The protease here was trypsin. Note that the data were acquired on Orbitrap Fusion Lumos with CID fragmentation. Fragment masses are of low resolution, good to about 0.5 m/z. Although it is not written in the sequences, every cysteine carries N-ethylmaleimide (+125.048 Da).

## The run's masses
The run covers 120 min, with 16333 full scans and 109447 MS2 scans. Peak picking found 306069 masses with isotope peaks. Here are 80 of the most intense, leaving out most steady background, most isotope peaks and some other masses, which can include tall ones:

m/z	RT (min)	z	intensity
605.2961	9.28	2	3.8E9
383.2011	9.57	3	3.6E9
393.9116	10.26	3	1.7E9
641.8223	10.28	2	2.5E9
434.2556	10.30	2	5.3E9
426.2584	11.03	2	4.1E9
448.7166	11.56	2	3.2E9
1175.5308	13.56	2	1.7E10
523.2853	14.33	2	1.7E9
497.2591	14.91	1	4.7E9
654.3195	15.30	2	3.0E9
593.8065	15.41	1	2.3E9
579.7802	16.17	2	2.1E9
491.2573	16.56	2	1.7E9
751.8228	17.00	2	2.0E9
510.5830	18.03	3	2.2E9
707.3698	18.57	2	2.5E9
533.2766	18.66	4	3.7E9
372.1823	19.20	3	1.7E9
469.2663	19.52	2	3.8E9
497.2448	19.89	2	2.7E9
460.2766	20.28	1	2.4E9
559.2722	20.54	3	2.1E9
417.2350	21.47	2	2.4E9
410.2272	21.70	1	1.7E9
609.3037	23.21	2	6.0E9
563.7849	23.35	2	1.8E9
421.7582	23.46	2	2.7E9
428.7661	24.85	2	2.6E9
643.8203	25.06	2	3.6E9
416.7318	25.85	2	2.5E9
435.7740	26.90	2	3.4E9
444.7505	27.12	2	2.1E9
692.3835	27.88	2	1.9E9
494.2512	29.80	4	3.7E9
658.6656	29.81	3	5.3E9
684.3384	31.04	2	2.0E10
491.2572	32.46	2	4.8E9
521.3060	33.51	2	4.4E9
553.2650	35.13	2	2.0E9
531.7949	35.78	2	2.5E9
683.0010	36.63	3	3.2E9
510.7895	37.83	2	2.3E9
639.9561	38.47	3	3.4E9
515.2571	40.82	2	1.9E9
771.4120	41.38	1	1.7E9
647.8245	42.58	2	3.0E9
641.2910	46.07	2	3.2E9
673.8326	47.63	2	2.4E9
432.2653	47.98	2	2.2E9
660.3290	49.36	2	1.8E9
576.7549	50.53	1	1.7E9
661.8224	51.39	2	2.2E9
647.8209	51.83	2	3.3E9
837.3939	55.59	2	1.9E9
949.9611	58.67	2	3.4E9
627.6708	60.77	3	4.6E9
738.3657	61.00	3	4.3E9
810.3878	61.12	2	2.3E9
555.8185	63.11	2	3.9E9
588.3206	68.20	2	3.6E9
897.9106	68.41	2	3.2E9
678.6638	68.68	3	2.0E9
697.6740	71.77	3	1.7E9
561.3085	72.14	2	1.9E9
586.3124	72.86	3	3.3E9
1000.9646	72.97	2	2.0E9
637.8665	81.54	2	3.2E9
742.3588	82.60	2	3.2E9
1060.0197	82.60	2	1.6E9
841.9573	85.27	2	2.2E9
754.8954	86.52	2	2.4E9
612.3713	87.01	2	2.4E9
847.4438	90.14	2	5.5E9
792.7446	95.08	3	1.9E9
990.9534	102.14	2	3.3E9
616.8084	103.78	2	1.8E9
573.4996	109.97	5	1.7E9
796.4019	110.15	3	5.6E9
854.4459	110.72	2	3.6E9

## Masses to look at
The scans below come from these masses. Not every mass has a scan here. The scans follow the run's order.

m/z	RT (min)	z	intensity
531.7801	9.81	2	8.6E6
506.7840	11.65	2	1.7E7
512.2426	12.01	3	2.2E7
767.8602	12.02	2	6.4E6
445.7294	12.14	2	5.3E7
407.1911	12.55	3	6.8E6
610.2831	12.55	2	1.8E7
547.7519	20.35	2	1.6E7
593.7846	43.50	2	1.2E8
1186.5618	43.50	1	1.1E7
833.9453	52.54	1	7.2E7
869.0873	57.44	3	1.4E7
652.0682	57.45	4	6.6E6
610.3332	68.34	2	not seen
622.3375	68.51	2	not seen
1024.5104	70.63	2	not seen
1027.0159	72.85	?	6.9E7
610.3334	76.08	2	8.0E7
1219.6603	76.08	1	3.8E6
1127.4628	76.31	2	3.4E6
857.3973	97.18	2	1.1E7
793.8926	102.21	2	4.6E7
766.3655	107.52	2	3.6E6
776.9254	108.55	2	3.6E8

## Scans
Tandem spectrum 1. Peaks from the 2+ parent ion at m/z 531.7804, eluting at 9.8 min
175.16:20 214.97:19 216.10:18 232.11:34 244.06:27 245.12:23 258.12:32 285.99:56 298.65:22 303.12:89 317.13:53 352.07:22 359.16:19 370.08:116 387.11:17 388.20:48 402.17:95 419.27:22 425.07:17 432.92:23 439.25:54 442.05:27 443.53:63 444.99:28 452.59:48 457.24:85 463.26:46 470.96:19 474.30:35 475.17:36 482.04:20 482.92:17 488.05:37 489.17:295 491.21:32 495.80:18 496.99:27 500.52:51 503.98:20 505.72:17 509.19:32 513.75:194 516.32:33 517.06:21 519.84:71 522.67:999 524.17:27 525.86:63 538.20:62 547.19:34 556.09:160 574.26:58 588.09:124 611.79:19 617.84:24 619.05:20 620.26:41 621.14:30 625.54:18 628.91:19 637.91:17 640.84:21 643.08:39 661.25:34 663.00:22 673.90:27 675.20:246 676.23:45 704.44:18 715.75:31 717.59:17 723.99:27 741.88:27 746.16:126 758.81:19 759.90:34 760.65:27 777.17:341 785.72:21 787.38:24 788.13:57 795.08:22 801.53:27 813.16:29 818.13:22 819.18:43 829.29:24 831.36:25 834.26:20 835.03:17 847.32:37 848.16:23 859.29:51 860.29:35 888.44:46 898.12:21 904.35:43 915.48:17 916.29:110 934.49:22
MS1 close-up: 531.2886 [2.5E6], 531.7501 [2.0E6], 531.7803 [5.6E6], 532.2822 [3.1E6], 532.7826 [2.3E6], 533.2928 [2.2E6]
Assignments: 175.16 [y1], 232.11 [y2], 303.12 [y3], 402.17 [y4], 489.17 [y5], 588.09 [y6], 675.20 [y7], 746.16 [y8], 847.32 [y9], 904.35 [y10], 317.13 [b4], 388.20 [b5], 475.17 [b6], 574.26 [b7], 661.25 [b8], 831.36 [b10], 888.44 [b11], 370.08 [b5-H2O], 457.24 [b6-H2O], 556.09 [b7-H2O], 522.67 [prec-H2O++], 676.23 [y7 M+1], 848.16 [y9 M+1]
Candidate sequences:
1) GTGTASVSVAGR	0.99

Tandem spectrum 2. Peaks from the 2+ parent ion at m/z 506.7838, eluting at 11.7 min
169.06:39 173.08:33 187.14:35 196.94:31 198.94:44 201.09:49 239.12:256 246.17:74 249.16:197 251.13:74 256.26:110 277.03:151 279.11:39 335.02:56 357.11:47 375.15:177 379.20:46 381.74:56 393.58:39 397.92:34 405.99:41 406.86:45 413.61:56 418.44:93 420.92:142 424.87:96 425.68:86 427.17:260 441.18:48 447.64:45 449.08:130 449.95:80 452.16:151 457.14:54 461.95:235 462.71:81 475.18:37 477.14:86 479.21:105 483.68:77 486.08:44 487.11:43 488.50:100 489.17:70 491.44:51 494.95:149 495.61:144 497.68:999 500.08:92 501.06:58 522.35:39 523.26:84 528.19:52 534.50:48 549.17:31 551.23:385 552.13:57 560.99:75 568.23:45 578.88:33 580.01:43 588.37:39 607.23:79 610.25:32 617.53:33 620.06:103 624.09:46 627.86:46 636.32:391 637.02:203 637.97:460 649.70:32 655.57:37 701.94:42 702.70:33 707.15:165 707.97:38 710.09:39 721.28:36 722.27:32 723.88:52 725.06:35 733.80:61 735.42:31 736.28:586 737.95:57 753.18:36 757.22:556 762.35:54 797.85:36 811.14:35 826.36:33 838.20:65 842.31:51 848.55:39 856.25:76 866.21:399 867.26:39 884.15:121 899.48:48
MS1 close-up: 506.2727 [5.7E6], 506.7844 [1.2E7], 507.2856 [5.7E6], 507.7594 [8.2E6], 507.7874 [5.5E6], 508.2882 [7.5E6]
Assignments: 375.15 [y2], 461.95 [y3], 757.22 [y6], 256.26 [b2], 452.16 [b4], 551.23 [b5], 637.97 [b6], 866.21 [b7], 239.12 [b2-NH3], 335.02 [b3-H2O], 523.26 [a5], 497.68 [prec-H2O++], 552.13 [b5 M+1], 867.26 [b7 M+1]
Candidate sequences:
1) VRPVVSCK	0.99

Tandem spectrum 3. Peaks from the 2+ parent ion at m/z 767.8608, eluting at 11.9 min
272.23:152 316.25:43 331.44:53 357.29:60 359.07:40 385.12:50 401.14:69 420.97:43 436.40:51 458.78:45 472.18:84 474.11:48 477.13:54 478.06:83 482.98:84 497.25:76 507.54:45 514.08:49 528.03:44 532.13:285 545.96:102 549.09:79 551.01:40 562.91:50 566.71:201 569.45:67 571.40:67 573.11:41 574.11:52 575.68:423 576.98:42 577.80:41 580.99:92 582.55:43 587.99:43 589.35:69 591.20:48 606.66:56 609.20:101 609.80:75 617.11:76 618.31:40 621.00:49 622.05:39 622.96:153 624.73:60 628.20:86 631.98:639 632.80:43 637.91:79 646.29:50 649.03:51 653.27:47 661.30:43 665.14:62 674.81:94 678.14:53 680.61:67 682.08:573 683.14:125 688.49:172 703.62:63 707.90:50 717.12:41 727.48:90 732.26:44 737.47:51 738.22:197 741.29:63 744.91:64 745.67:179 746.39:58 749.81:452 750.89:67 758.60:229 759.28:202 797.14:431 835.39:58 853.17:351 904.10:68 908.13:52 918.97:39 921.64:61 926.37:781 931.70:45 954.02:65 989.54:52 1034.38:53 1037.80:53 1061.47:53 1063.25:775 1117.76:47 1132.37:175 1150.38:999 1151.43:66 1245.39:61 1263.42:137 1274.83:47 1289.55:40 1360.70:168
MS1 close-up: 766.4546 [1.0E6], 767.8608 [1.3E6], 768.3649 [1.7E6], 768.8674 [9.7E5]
Assignments: 580.99 [y4], 682.08 [y5], 797.14 [y6], 926.37 [y7], 1063.25 [y8], 532.13 [y8++], 1150.38 [y9], 575.68 [y9++], 1263.42 [y10], 631.98 [y10++], 272.23 [b3], 385.12 [b4], 472.18 [b5], 609.20 [b6], 738.22 [b7], 853.17 [b8], 1360.70 [b12], 401.14 [y3-NH3], 665.14 [y5-NH3], 1132.37 [y9-H2O], 566.71 [y9-H2O++], 1245.39 [y10-H2O], 591.20 [b6-H2O], 835.39 [b8-H2O], 758.60 [prec-H2O++], 683.14 [y5 M+1], 1151.43 [y9 M+1]
Candidate sequences:
1) TGIISHEDTYNER	0.99

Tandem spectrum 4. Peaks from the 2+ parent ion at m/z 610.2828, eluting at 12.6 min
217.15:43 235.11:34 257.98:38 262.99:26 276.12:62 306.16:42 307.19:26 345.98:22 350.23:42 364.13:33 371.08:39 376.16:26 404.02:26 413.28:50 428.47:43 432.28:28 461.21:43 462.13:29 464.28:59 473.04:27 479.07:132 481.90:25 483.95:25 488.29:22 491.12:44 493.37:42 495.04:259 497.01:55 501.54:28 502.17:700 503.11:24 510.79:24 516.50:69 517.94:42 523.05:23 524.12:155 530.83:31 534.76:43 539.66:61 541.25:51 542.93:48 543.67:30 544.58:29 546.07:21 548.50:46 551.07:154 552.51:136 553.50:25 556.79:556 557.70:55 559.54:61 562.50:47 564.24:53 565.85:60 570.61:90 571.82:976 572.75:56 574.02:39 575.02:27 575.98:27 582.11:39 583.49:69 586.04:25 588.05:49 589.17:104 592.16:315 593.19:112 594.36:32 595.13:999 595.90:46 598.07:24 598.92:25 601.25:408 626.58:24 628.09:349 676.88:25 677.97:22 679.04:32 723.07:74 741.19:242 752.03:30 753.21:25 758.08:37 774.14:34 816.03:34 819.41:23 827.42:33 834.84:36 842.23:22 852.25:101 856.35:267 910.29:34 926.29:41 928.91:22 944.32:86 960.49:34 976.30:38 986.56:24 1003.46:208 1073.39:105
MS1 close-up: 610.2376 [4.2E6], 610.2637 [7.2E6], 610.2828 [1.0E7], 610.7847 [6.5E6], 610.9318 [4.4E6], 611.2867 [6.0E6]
Assignments: 276.12 [y2], 413.28 [y3], 541.25 [y4], 628.09 [y5], 741.19 [y6], 856.35 [y7], 1003.46 [y8], 502.17 [y8++], 364.13 [b3], 479.07 [b4], 592.16 [b5], 944.32 [b8], 1073.39 [b9], 524.12 [y4-NH3], 345.98 [b3-H2O], 926.29 [b8-H2O], 601.25 [prec-H2O++], 593.19 [b5 M+1]
Candidate sequences:
1) TN[Deamidated]FDLSQHEK	0.98

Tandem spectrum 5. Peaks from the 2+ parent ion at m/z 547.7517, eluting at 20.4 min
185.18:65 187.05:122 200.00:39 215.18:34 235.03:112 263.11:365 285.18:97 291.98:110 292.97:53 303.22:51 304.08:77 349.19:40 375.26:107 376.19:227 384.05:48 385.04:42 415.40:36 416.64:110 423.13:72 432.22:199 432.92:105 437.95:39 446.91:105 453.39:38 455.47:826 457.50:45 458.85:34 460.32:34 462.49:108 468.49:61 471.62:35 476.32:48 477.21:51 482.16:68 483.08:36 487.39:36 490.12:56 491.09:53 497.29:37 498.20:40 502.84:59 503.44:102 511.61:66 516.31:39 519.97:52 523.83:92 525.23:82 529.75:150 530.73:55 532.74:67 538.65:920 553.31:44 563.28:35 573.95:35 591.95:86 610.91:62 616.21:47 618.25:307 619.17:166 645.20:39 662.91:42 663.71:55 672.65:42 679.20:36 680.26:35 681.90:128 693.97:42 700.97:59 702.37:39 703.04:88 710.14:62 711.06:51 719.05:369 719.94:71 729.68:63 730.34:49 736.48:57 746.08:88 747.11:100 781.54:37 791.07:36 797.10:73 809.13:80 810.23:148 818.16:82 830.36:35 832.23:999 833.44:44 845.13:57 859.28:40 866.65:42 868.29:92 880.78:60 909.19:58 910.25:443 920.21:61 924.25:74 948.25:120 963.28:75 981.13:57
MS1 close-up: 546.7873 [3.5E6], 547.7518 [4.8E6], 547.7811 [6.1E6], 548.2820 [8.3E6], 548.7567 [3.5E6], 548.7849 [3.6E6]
Assignments: 304.08 [y2], 375.26 [y3], 432.22 [y4], 618.25 [y6], 832.23 [y8], 416.64 [y8++], 263.11 [b2], 376.19 [b3], 477.21 [b4], 645.20 [b6-H2O], 235.03 [a2], 538.65 [prec-H2O++], 619.17 [y6 M+1]
Candidate sequences:
1) MMLTDAGAER	0.99

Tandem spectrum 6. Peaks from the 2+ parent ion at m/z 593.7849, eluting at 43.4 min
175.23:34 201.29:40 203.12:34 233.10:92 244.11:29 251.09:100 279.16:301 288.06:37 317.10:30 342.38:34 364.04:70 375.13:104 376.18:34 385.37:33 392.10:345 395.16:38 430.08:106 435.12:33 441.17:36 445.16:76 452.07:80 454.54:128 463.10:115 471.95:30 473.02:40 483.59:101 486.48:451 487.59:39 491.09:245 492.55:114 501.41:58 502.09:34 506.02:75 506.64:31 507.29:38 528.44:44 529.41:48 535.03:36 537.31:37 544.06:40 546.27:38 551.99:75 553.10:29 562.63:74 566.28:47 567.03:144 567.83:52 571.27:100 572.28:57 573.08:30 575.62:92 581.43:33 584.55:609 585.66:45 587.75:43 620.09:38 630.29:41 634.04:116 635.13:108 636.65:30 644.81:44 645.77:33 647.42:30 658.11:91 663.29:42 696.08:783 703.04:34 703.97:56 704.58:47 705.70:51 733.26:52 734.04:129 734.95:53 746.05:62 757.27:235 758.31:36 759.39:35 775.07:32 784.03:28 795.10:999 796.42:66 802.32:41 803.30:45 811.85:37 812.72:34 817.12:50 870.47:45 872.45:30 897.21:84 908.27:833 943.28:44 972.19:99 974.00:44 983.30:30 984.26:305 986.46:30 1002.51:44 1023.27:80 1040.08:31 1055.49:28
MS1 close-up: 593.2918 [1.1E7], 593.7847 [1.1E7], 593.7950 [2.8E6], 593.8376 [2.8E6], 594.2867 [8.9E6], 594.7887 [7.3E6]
Assignments: 395.16 [y3], 452.07 [y4], 567.03 [y5], 696.08 [y6], 795.10 [y7], 908.27 [y8], 454.54 [y8++], 1023.27 [y9], 279.16 [b2], 392.10 [b3], 491.09 [b4], 620.09 [b5], 473.02 [b4-H2O], 251.09 [a2], 364.04 [a3], 463.10 [a4], 584.55 [prec-H2O++]
Candidate sequences:
1) YDIVEDGTFK	0.99

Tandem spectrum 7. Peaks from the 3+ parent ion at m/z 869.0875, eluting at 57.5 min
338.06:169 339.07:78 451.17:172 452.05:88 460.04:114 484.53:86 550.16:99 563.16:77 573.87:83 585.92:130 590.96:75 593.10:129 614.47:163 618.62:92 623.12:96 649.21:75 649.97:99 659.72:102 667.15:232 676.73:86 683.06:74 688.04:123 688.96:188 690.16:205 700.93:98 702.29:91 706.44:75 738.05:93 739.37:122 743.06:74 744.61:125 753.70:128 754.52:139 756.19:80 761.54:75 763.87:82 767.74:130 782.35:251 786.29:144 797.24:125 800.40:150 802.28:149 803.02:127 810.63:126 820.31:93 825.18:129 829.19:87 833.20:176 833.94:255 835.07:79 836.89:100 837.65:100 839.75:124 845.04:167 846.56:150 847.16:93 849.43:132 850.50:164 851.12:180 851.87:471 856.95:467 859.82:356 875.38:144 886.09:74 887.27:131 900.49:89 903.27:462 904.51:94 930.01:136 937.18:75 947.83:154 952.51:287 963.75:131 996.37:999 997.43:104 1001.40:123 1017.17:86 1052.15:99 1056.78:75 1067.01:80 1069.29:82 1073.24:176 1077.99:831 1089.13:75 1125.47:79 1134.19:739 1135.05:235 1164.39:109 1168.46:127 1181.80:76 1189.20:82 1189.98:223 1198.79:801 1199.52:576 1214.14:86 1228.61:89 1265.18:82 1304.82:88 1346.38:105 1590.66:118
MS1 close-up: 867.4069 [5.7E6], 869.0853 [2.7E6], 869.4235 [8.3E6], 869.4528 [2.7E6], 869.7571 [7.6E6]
Assignments: 875.38 [y9], 803.02 [y15++], 859.82 [y16++], 573.87 [y16+++], 903.27 [y17++], 996.37 [y19++], 1077.99 [y20++], 1134.19 [y21++], 1198.79 [y22++], 338.06 [b3], 451.17 [b4], 800.40 [b7], 887.27 [b8], 1001.40 [b9], 1228.61 [b11], 797.24 [b14++], 930.01 [b17++], 1125.47 [y21-H2O++], 782.35 [b7-H2O], 856.95 [b15-H2O++], 460.04 [y13+++ or y4]
Candidate sequences:
1) AHELYSVSNVQYDSHGATADISLK	0.99

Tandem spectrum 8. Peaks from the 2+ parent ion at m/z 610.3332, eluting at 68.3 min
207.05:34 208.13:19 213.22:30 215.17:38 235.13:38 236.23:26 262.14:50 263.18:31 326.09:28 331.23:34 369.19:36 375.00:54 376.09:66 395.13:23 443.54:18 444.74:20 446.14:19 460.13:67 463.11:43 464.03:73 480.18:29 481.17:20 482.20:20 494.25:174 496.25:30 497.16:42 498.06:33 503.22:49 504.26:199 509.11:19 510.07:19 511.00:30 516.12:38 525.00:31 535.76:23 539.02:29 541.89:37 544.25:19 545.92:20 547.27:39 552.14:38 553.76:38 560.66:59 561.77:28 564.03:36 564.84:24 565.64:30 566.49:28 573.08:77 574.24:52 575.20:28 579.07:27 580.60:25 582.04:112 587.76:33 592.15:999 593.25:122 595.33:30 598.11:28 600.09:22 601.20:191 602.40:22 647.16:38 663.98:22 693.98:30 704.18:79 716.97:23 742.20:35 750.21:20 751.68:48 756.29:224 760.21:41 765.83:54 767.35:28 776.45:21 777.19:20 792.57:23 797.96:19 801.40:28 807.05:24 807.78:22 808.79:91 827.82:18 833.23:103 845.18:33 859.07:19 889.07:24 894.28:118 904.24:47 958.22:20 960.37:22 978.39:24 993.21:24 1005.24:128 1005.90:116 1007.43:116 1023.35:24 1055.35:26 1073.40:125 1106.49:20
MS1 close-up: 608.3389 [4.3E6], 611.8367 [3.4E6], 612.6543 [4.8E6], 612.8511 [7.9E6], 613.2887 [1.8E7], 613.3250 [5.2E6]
Assignments: 460.13 [y4], 704.18 [y6], 833.23 [y7], 904.24 [y8], 1005.24 [y9], 1106.49 [y10], 516.12 [b5], 647.16 [b6], 760.21 [b7], 960.37 [b9], 1073.40 [b10], 494.25 [y9-H2O++], 742.20 [b7-H2O], 1055.35 [b10-H2O], 601.20 [prec-H2O++]
Candidate sequences:
1) LTTAEMIEAIK	0.99

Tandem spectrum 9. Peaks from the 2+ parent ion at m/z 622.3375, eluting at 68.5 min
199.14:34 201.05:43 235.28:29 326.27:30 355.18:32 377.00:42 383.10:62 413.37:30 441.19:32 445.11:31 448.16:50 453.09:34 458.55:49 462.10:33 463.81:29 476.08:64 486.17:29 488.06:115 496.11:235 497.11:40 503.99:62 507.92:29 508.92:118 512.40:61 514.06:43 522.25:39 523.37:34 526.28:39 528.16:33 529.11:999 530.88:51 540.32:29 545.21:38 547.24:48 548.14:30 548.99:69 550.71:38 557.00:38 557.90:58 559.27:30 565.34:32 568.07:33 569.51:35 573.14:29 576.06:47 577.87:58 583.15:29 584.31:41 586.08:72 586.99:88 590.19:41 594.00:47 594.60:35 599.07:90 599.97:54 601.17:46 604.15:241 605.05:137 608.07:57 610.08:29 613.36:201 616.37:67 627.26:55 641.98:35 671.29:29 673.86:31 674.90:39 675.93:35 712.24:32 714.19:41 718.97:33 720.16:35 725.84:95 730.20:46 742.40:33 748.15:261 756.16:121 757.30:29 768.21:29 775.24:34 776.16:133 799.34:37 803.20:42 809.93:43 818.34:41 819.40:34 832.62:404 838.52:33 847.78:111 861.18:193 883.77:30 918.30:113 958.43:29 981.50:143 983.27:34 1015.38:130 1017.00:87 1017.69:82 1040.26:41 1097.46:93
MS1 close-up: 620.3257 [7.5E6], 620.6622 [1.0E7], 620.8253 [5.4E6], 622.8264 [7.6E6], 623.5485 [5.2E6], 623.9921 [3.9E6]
Assignments: 918.30 [y7], 326.27 [b3], 441.19 [b4], 627.26 [b5], 1097.46 [b9], 486.17 [y4-H2O], 199.14 [a2], 613.36 [prec-H2O++]
Candidate sequences:
1) ILVDWINNEK	0.90

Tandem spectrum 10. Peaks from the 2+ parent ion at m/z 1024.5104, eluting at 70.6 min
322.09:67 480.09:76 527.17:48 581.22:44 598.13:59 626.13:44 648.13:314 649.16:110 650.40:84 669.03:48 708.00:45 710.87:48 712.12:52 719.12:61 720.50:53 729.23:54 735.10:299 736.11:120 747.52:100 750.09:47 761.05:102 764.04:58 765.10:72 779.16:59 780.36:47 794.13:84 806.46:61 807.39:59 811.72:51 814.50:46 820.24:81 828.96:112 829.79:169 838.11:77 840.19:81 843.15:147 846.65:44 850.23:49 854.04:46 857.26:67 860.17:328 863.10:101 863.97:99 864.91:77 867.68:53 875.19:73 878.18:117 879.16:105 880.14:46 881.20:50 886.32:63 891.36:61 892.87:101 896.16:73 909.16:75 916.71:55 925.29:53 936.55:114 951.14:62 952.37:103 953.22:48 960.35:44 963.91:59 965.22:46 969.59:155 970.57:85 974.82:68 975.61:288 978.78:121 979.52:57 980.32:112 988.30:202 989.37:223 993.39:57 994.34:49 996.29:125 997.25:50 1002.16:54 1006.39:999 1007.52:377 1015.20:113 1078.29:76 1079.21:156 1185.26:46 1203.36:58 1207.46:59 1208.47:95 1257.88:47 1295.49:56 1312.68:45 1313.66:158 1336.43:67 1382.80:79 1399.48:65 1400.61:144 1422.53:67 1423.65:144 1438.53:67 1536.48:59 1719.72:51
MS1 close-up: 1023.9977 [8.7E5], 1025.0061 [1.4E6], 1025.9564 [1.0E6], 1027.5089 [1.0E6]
Assignments: 480.09 [y4], 648.13 [y6], 735.10 [y7], 863.10 [y9], 1078.29 [y12], 1207.46 [y13], 1422.53 [y16], 988.30 [y21++], 840.19 [b9], 969.59 [b10], 1312.68 [b15], 1399.48 [b16], 1015.20 [prec-H2O++], 649.16 [y6 M+1], 736.11 [y7 M+1], 970.57 [b10 M+1]
Candidate sequences:
1) ADLIVISGAEGGTGASPASSMR as its M+1 isotope	0.90

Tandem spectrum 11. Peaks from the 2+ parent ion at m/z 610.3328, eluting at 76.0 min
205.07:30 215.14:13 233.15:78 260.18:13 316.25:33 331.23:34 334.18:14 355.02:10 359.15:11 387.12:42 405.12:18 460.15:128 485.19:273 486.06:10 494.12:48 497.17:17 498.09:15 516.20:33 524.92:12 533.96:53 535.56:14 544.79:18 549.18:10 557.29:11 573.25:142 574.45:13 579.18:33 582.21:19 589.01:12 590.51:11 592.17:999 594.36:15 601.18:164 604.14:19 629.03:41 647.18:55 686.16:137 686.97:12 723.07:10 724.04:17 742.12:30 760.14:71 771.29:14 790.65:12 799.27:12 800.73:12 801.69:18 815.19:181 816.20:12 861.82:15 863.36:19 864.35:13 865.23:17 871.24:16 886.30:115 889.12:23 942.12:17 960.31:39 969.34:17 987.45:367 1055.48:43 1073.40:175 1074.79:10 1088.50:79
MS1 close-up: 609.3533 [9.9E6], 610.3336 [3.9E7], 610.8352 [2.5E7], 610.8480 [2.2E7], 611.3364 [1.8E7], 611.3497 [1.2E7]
The same precursor as scan 8, but 8 min later. The peaks in common include scan 8's b5, b6, b7, b9, b10 and y4.
Assignments: 331.23 [y3], 460.15 [y4], 573.25 [y5], 316.25 [b3], 387.12 [b4], 516.20 [b5], 647.18 [b6], 760.14 [b7], 960.31 [b9], 1073.40 [b10], 886.30 [y8-H2O], 987.45 [y9-H2O], 494.12 [y9-H2O++], 1088.50 [y10-H2O], 742.12 [b7-H2O], 1055.48 [b10-H2O], 601.18 [prec-H2O++], 574.45 [y5 M+1]
Candidate sequences:
1) LTTAEMIEAIK	0.99

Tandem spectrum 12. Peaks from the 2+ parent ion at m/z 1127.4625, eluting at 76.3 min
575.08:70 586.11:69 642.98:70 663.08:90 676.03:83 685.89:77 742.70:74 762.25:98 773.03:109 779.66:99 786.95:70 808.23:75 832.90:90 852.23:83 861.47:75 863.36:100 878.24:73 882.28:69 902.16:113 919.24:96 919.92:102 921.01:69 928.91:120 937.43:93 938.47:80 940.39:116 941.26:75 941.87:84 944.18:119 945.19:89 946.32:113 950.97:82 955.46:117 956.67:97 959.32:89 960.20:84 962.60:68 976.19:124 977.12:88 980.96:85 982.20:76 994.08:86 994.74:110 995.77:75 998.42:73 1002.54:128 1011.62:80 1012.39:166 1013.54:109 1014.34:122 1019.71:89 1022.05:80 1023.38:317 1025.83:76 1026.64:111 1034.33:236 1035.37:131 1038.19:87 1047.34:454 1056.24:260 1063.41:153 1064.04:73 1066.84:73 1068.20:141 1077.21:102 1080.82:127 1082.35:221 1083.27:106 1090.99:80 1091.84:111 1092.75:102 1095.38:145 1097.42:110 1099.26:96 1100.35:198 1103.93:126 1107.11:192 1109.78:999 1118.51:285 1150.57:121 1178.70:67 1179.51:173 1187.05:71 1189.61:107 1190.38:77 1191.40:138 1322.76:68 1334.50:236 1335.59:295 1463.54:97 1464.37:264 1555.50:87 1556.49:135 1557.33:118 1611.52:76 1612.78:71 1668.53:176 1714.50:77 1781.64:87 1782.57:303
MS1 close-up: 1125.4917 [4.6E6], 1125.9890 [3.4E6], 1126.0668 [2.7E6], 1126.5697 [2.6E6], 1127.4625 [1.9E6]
Assignments: 1334.50 [y11], 1463.54 [y12], 1781.64 [y15], 586.11 [b5], 919.24 [b8], 976.19 [b9], 1063.41 [b10], 1191.40 [b11], 882.28 [y15-H2O++], 959.32 [b9-NH3], 762.25 [a7], 977.12 [b9 M+1]
Candidate sequences:
1) GEWVNGFEGSQDDYEYAMR as its M+1 isotope	0.70
2) GEWVNGFEGSQ[Deamidated]DDYEYAMR	0.05
Deamidation and a 13C precursor both add about 1 Da.

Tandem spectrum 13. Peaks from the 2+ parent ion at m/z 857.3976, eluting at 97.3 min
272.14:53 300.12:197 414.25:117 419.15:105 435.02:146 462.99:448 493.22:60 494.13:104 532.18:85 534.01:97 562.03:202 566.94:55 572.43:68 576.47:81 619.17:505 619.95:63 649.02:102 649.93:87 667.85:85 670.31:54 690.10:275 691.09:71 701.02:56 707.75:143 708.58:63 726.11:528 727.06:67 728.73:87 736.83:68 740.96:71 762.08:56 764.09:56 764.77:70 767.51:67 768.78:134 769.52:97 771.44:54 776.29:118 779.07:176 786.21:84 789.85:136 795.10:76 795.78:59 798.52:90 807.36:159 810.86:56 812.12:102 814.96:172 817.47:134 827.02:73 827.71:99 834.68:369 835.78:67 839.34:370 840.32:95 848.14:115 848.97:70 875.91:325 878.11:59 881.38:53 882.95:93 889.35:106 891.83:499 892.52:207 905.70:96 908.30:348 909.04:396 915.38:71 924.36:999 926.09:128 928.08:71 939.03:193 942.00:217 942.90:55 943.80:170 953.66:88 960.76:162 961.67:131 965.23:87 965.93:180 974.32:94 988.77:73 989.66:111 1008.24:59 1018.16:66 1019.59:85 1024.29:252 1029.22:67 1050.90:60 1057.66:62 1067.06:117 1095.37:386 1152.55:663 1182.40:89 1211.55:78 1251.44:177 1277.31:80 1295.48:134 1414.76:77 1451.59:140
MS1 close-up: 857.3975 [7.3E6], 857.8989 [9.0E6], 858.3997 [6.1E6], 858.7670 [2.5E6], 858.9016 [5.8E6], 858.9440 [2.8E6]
Assignments: 419.15 [y3], 532.18 [y4], 619.17 [y5], 690.10 [y6], 414.25 [y7++], 924.36 [y8], 1152.55 [y9], 1251.44 [y10], 707.75 [y11++], 462.99 [b3], 562.03 [b4], 1024.29 [b7], 1095.37 [b8], 1182.40 [b9], 1295.48 [b10], 1451.59 [b11], 726.11 [b11++], 1277.31 [b10-H2O], 435.02 [a3], 534.01 [a4], 762.08 [a5], 848.14 [prec-H2O++], 691.09 [y6 M+1]
Candidate sequences:
1) CAYVCPHASIRPF	0.99

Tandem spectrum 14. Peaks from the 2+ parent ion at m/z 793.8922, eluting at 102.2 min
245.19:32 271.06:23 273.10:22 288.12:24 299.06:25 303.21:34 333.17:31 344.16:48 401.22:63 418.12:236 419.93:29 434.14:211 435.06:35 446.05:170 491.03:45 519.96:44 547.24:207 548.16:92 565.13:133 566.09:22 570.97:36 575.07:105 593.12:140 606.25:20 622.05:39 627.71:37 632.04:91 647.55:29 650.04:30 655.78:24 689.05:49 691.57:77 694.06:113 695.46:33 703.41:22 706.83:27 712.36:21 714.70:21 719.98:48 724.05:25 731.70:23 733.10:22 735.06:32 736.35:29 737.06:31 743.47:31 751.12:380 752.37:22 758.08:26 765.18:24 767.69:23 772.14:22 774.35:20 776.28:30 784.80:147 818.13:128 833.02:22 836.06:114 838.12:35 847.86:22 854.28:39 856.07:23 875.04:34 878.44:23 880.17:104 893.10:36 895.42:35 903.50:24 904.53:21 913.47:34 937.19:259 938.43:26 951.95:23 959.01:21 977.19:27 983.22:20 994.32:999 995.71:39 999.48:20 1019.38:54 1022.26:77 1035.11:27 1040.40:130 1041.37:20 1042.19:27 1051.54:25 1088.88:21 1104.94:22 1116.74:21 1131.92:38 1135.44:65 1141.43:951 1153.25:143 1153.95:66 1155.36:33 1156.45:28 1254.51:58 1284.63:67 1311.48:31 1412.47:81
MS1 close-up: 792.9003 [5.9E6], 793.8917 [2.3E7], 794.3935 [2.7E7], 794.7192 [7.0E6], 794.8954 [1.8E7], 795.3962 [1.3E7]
Assignments: 434.14 [y3], 547.24 [y4], 694.06 [y5], 751.12 [y6], 880.17 [y7], 937.19 [y8], 994.32 [y9], 1141.43 [y10], 1254.51 [y11], 1311.48 [y12], 446.05 [b5], 593.12 [b6], 650.04 [b7], 836.06 [b9], 893.10 [b10], 1040.40 [b11], 1153.25 [b12], 1412.47 [b14], 575.07 [b6-H2O], 632.04 [b7-H2O], 818.13 [b9-H2O], 1022.26 [b11-H2O], 1135.44 [b12-H2O], 418.12 [a5], 565.13 [a6], 784.80 [prec-H2O++], 435.06 [y3 M+1], 548.16 [y4 M+1], 1041.37 [b11 M+1]
Candidate sequences:
1) FGAGLFGGEGFIMQR	0.99

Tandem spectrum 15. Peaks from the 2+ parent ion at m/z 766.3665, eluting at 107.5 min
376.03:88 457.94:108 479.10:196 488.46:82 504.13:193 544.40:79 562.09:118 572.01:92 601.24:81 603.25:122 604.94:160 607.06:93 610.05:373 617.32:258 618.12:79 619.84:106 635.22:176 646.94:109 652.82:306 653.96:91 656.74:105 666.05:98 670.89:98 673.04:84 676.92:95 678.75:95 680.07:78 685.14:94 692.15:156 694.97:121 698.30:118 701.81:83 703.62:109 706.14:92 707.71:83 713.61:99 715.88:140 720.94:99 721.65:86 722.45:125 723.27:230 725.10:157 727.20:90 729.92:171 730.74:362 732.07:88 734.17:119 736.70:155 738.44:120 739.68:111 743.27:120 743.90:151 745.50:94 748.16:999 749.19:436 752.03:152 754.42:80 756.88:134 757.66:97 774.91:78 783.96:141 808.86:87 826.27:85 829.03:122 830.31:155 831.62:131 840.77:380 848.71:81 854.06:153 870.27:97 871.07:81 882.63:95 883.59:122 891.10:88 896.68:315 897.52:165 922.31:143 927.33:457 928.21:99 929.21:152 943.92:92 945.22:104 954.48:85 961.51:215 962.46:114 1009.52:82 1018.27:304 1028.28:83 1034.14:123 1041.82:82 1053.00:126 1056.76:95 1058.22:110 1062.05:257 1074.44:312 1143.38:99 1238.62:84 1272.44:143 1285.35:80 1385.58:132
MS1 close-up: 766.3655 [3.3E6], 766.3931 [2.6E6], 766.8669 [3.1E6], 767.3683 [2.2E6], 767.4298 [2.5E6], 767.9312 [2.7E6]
Assignments: 479.10 [y4], 610.05 [y5], 723.27 [y6], 870.27 [y7], 927.33 [y8], 1074.44 [y9], 730.74 [y12++], 457.94 [b4], 922.31 [b8], 1385.58 [b12], 928.21 [y8 M+1]
Candidate sequences:
1) AQ[Deamidated]EQFGFLMNAFK	0.80
2) AQEQ[Deamidated]FGFLMNAFK	0.20
Positional isomers that this scan does not fully resolve.

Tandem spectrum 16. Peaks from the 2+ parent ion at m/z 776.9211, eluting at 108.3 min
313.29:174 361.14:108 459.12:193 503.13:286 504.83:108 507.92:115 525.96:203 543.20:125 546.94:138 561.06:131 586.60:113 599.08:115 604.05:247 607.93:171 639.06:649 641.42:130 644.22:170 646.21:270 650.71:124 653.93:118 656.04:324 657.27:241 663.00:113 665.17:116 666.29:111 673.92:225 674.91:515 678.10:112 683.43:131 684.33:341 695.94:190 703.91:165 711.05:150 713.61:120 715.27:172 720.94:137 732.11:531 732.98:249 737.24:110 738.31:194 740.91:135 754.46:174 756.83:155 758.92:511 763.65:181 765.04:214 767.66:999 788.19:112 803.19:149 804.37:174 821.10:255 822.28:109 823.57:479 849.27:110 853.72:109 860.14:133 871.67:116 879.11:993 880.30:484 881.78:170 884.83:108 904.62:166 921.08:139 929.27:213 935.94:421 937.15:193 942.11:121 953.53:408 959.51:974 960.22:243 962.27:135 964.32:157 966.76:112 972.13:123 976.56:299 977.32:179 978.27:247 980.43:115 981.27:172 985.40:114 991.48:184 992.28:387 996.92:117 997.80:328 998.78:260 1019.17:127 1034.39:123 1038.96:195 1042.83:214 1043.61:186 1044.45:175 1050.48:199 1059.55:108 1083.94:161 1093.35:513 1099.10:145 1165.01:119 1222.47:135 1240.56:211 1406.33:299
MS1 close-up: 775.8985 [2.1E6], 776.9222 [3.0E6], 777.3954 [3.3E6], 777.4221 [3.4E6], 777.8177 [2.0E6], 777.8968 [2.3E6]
Assignments: 503.13 [y5], 604.05 [y6], 674.91 [y7], 732.11 [y8], 879.11 [y9], 992.28 [y10], 1093.35 [y11], 1240.56 [y12], 561.06 [b5], 821.10 [b7], 1050.48 [b10], 1406.33 [b14], 656.04 [b6-H2O], 803.19 [b7-H2O], 860.14 [b8-H2O], 646.21 [a6], 1222.47 [b12 or y12-H2O], 767.66 [prec-H2O++], 732.98 [y8 M+1], 822.28 [b7 M+1], 880.30 [y9 M+1]
Candidate sequences:
1) QALFTIFGATGDLAK	0.98

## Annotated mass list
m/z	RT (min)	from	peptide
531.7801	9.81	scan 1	GTGTASVSVAGR
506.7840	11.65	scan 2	VRPVVSCK
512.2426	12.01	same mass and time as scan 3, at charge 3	TGIISHEDTYNER
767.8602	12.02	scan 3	TGIISHEDTYNER
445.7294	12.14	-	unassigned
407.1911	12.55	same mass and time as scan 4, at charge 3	TN[Deamidated]FDLSQHEK
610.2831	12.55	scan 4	TN[Deamidated]FDLSQHEK
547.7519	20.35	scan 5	MMLTDAGAER
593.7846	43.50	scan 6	YDIVEDGTFK
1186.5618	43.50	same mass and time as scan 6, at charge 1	YDIVEDGTFK
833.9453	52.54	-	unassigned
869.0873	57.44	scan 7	AHELYSVSNVQYDSHGATADISLK
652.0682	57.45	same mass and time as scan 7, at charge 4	AHELYSVSNVQYDSHGATADISLK
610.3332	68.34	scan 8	LTTAEMIEAIK
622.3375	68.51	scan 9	ILVDWINNEK
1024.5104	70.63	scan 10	ADLIVISGAEGGTGASPASSMR as its M+1 isotope
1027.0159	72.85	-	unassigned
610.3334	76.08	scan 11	LTTAEMIEAIK
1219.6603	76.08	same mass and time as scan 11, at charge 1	LTTAEMIEAIK
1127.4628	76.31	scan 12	GEWVNGFEGSQDDYEYAMR as its M+1 isotope (uncertain)
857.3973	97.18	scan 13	CAYVCPHASIRPF
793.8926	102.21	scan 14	FGAGLFGGEGFIMQR
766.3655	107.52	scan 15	AQ[Deamidated]EQFGFLMNAFK (site uncertain)
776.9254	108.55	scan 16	QALFTIFGATGDLAK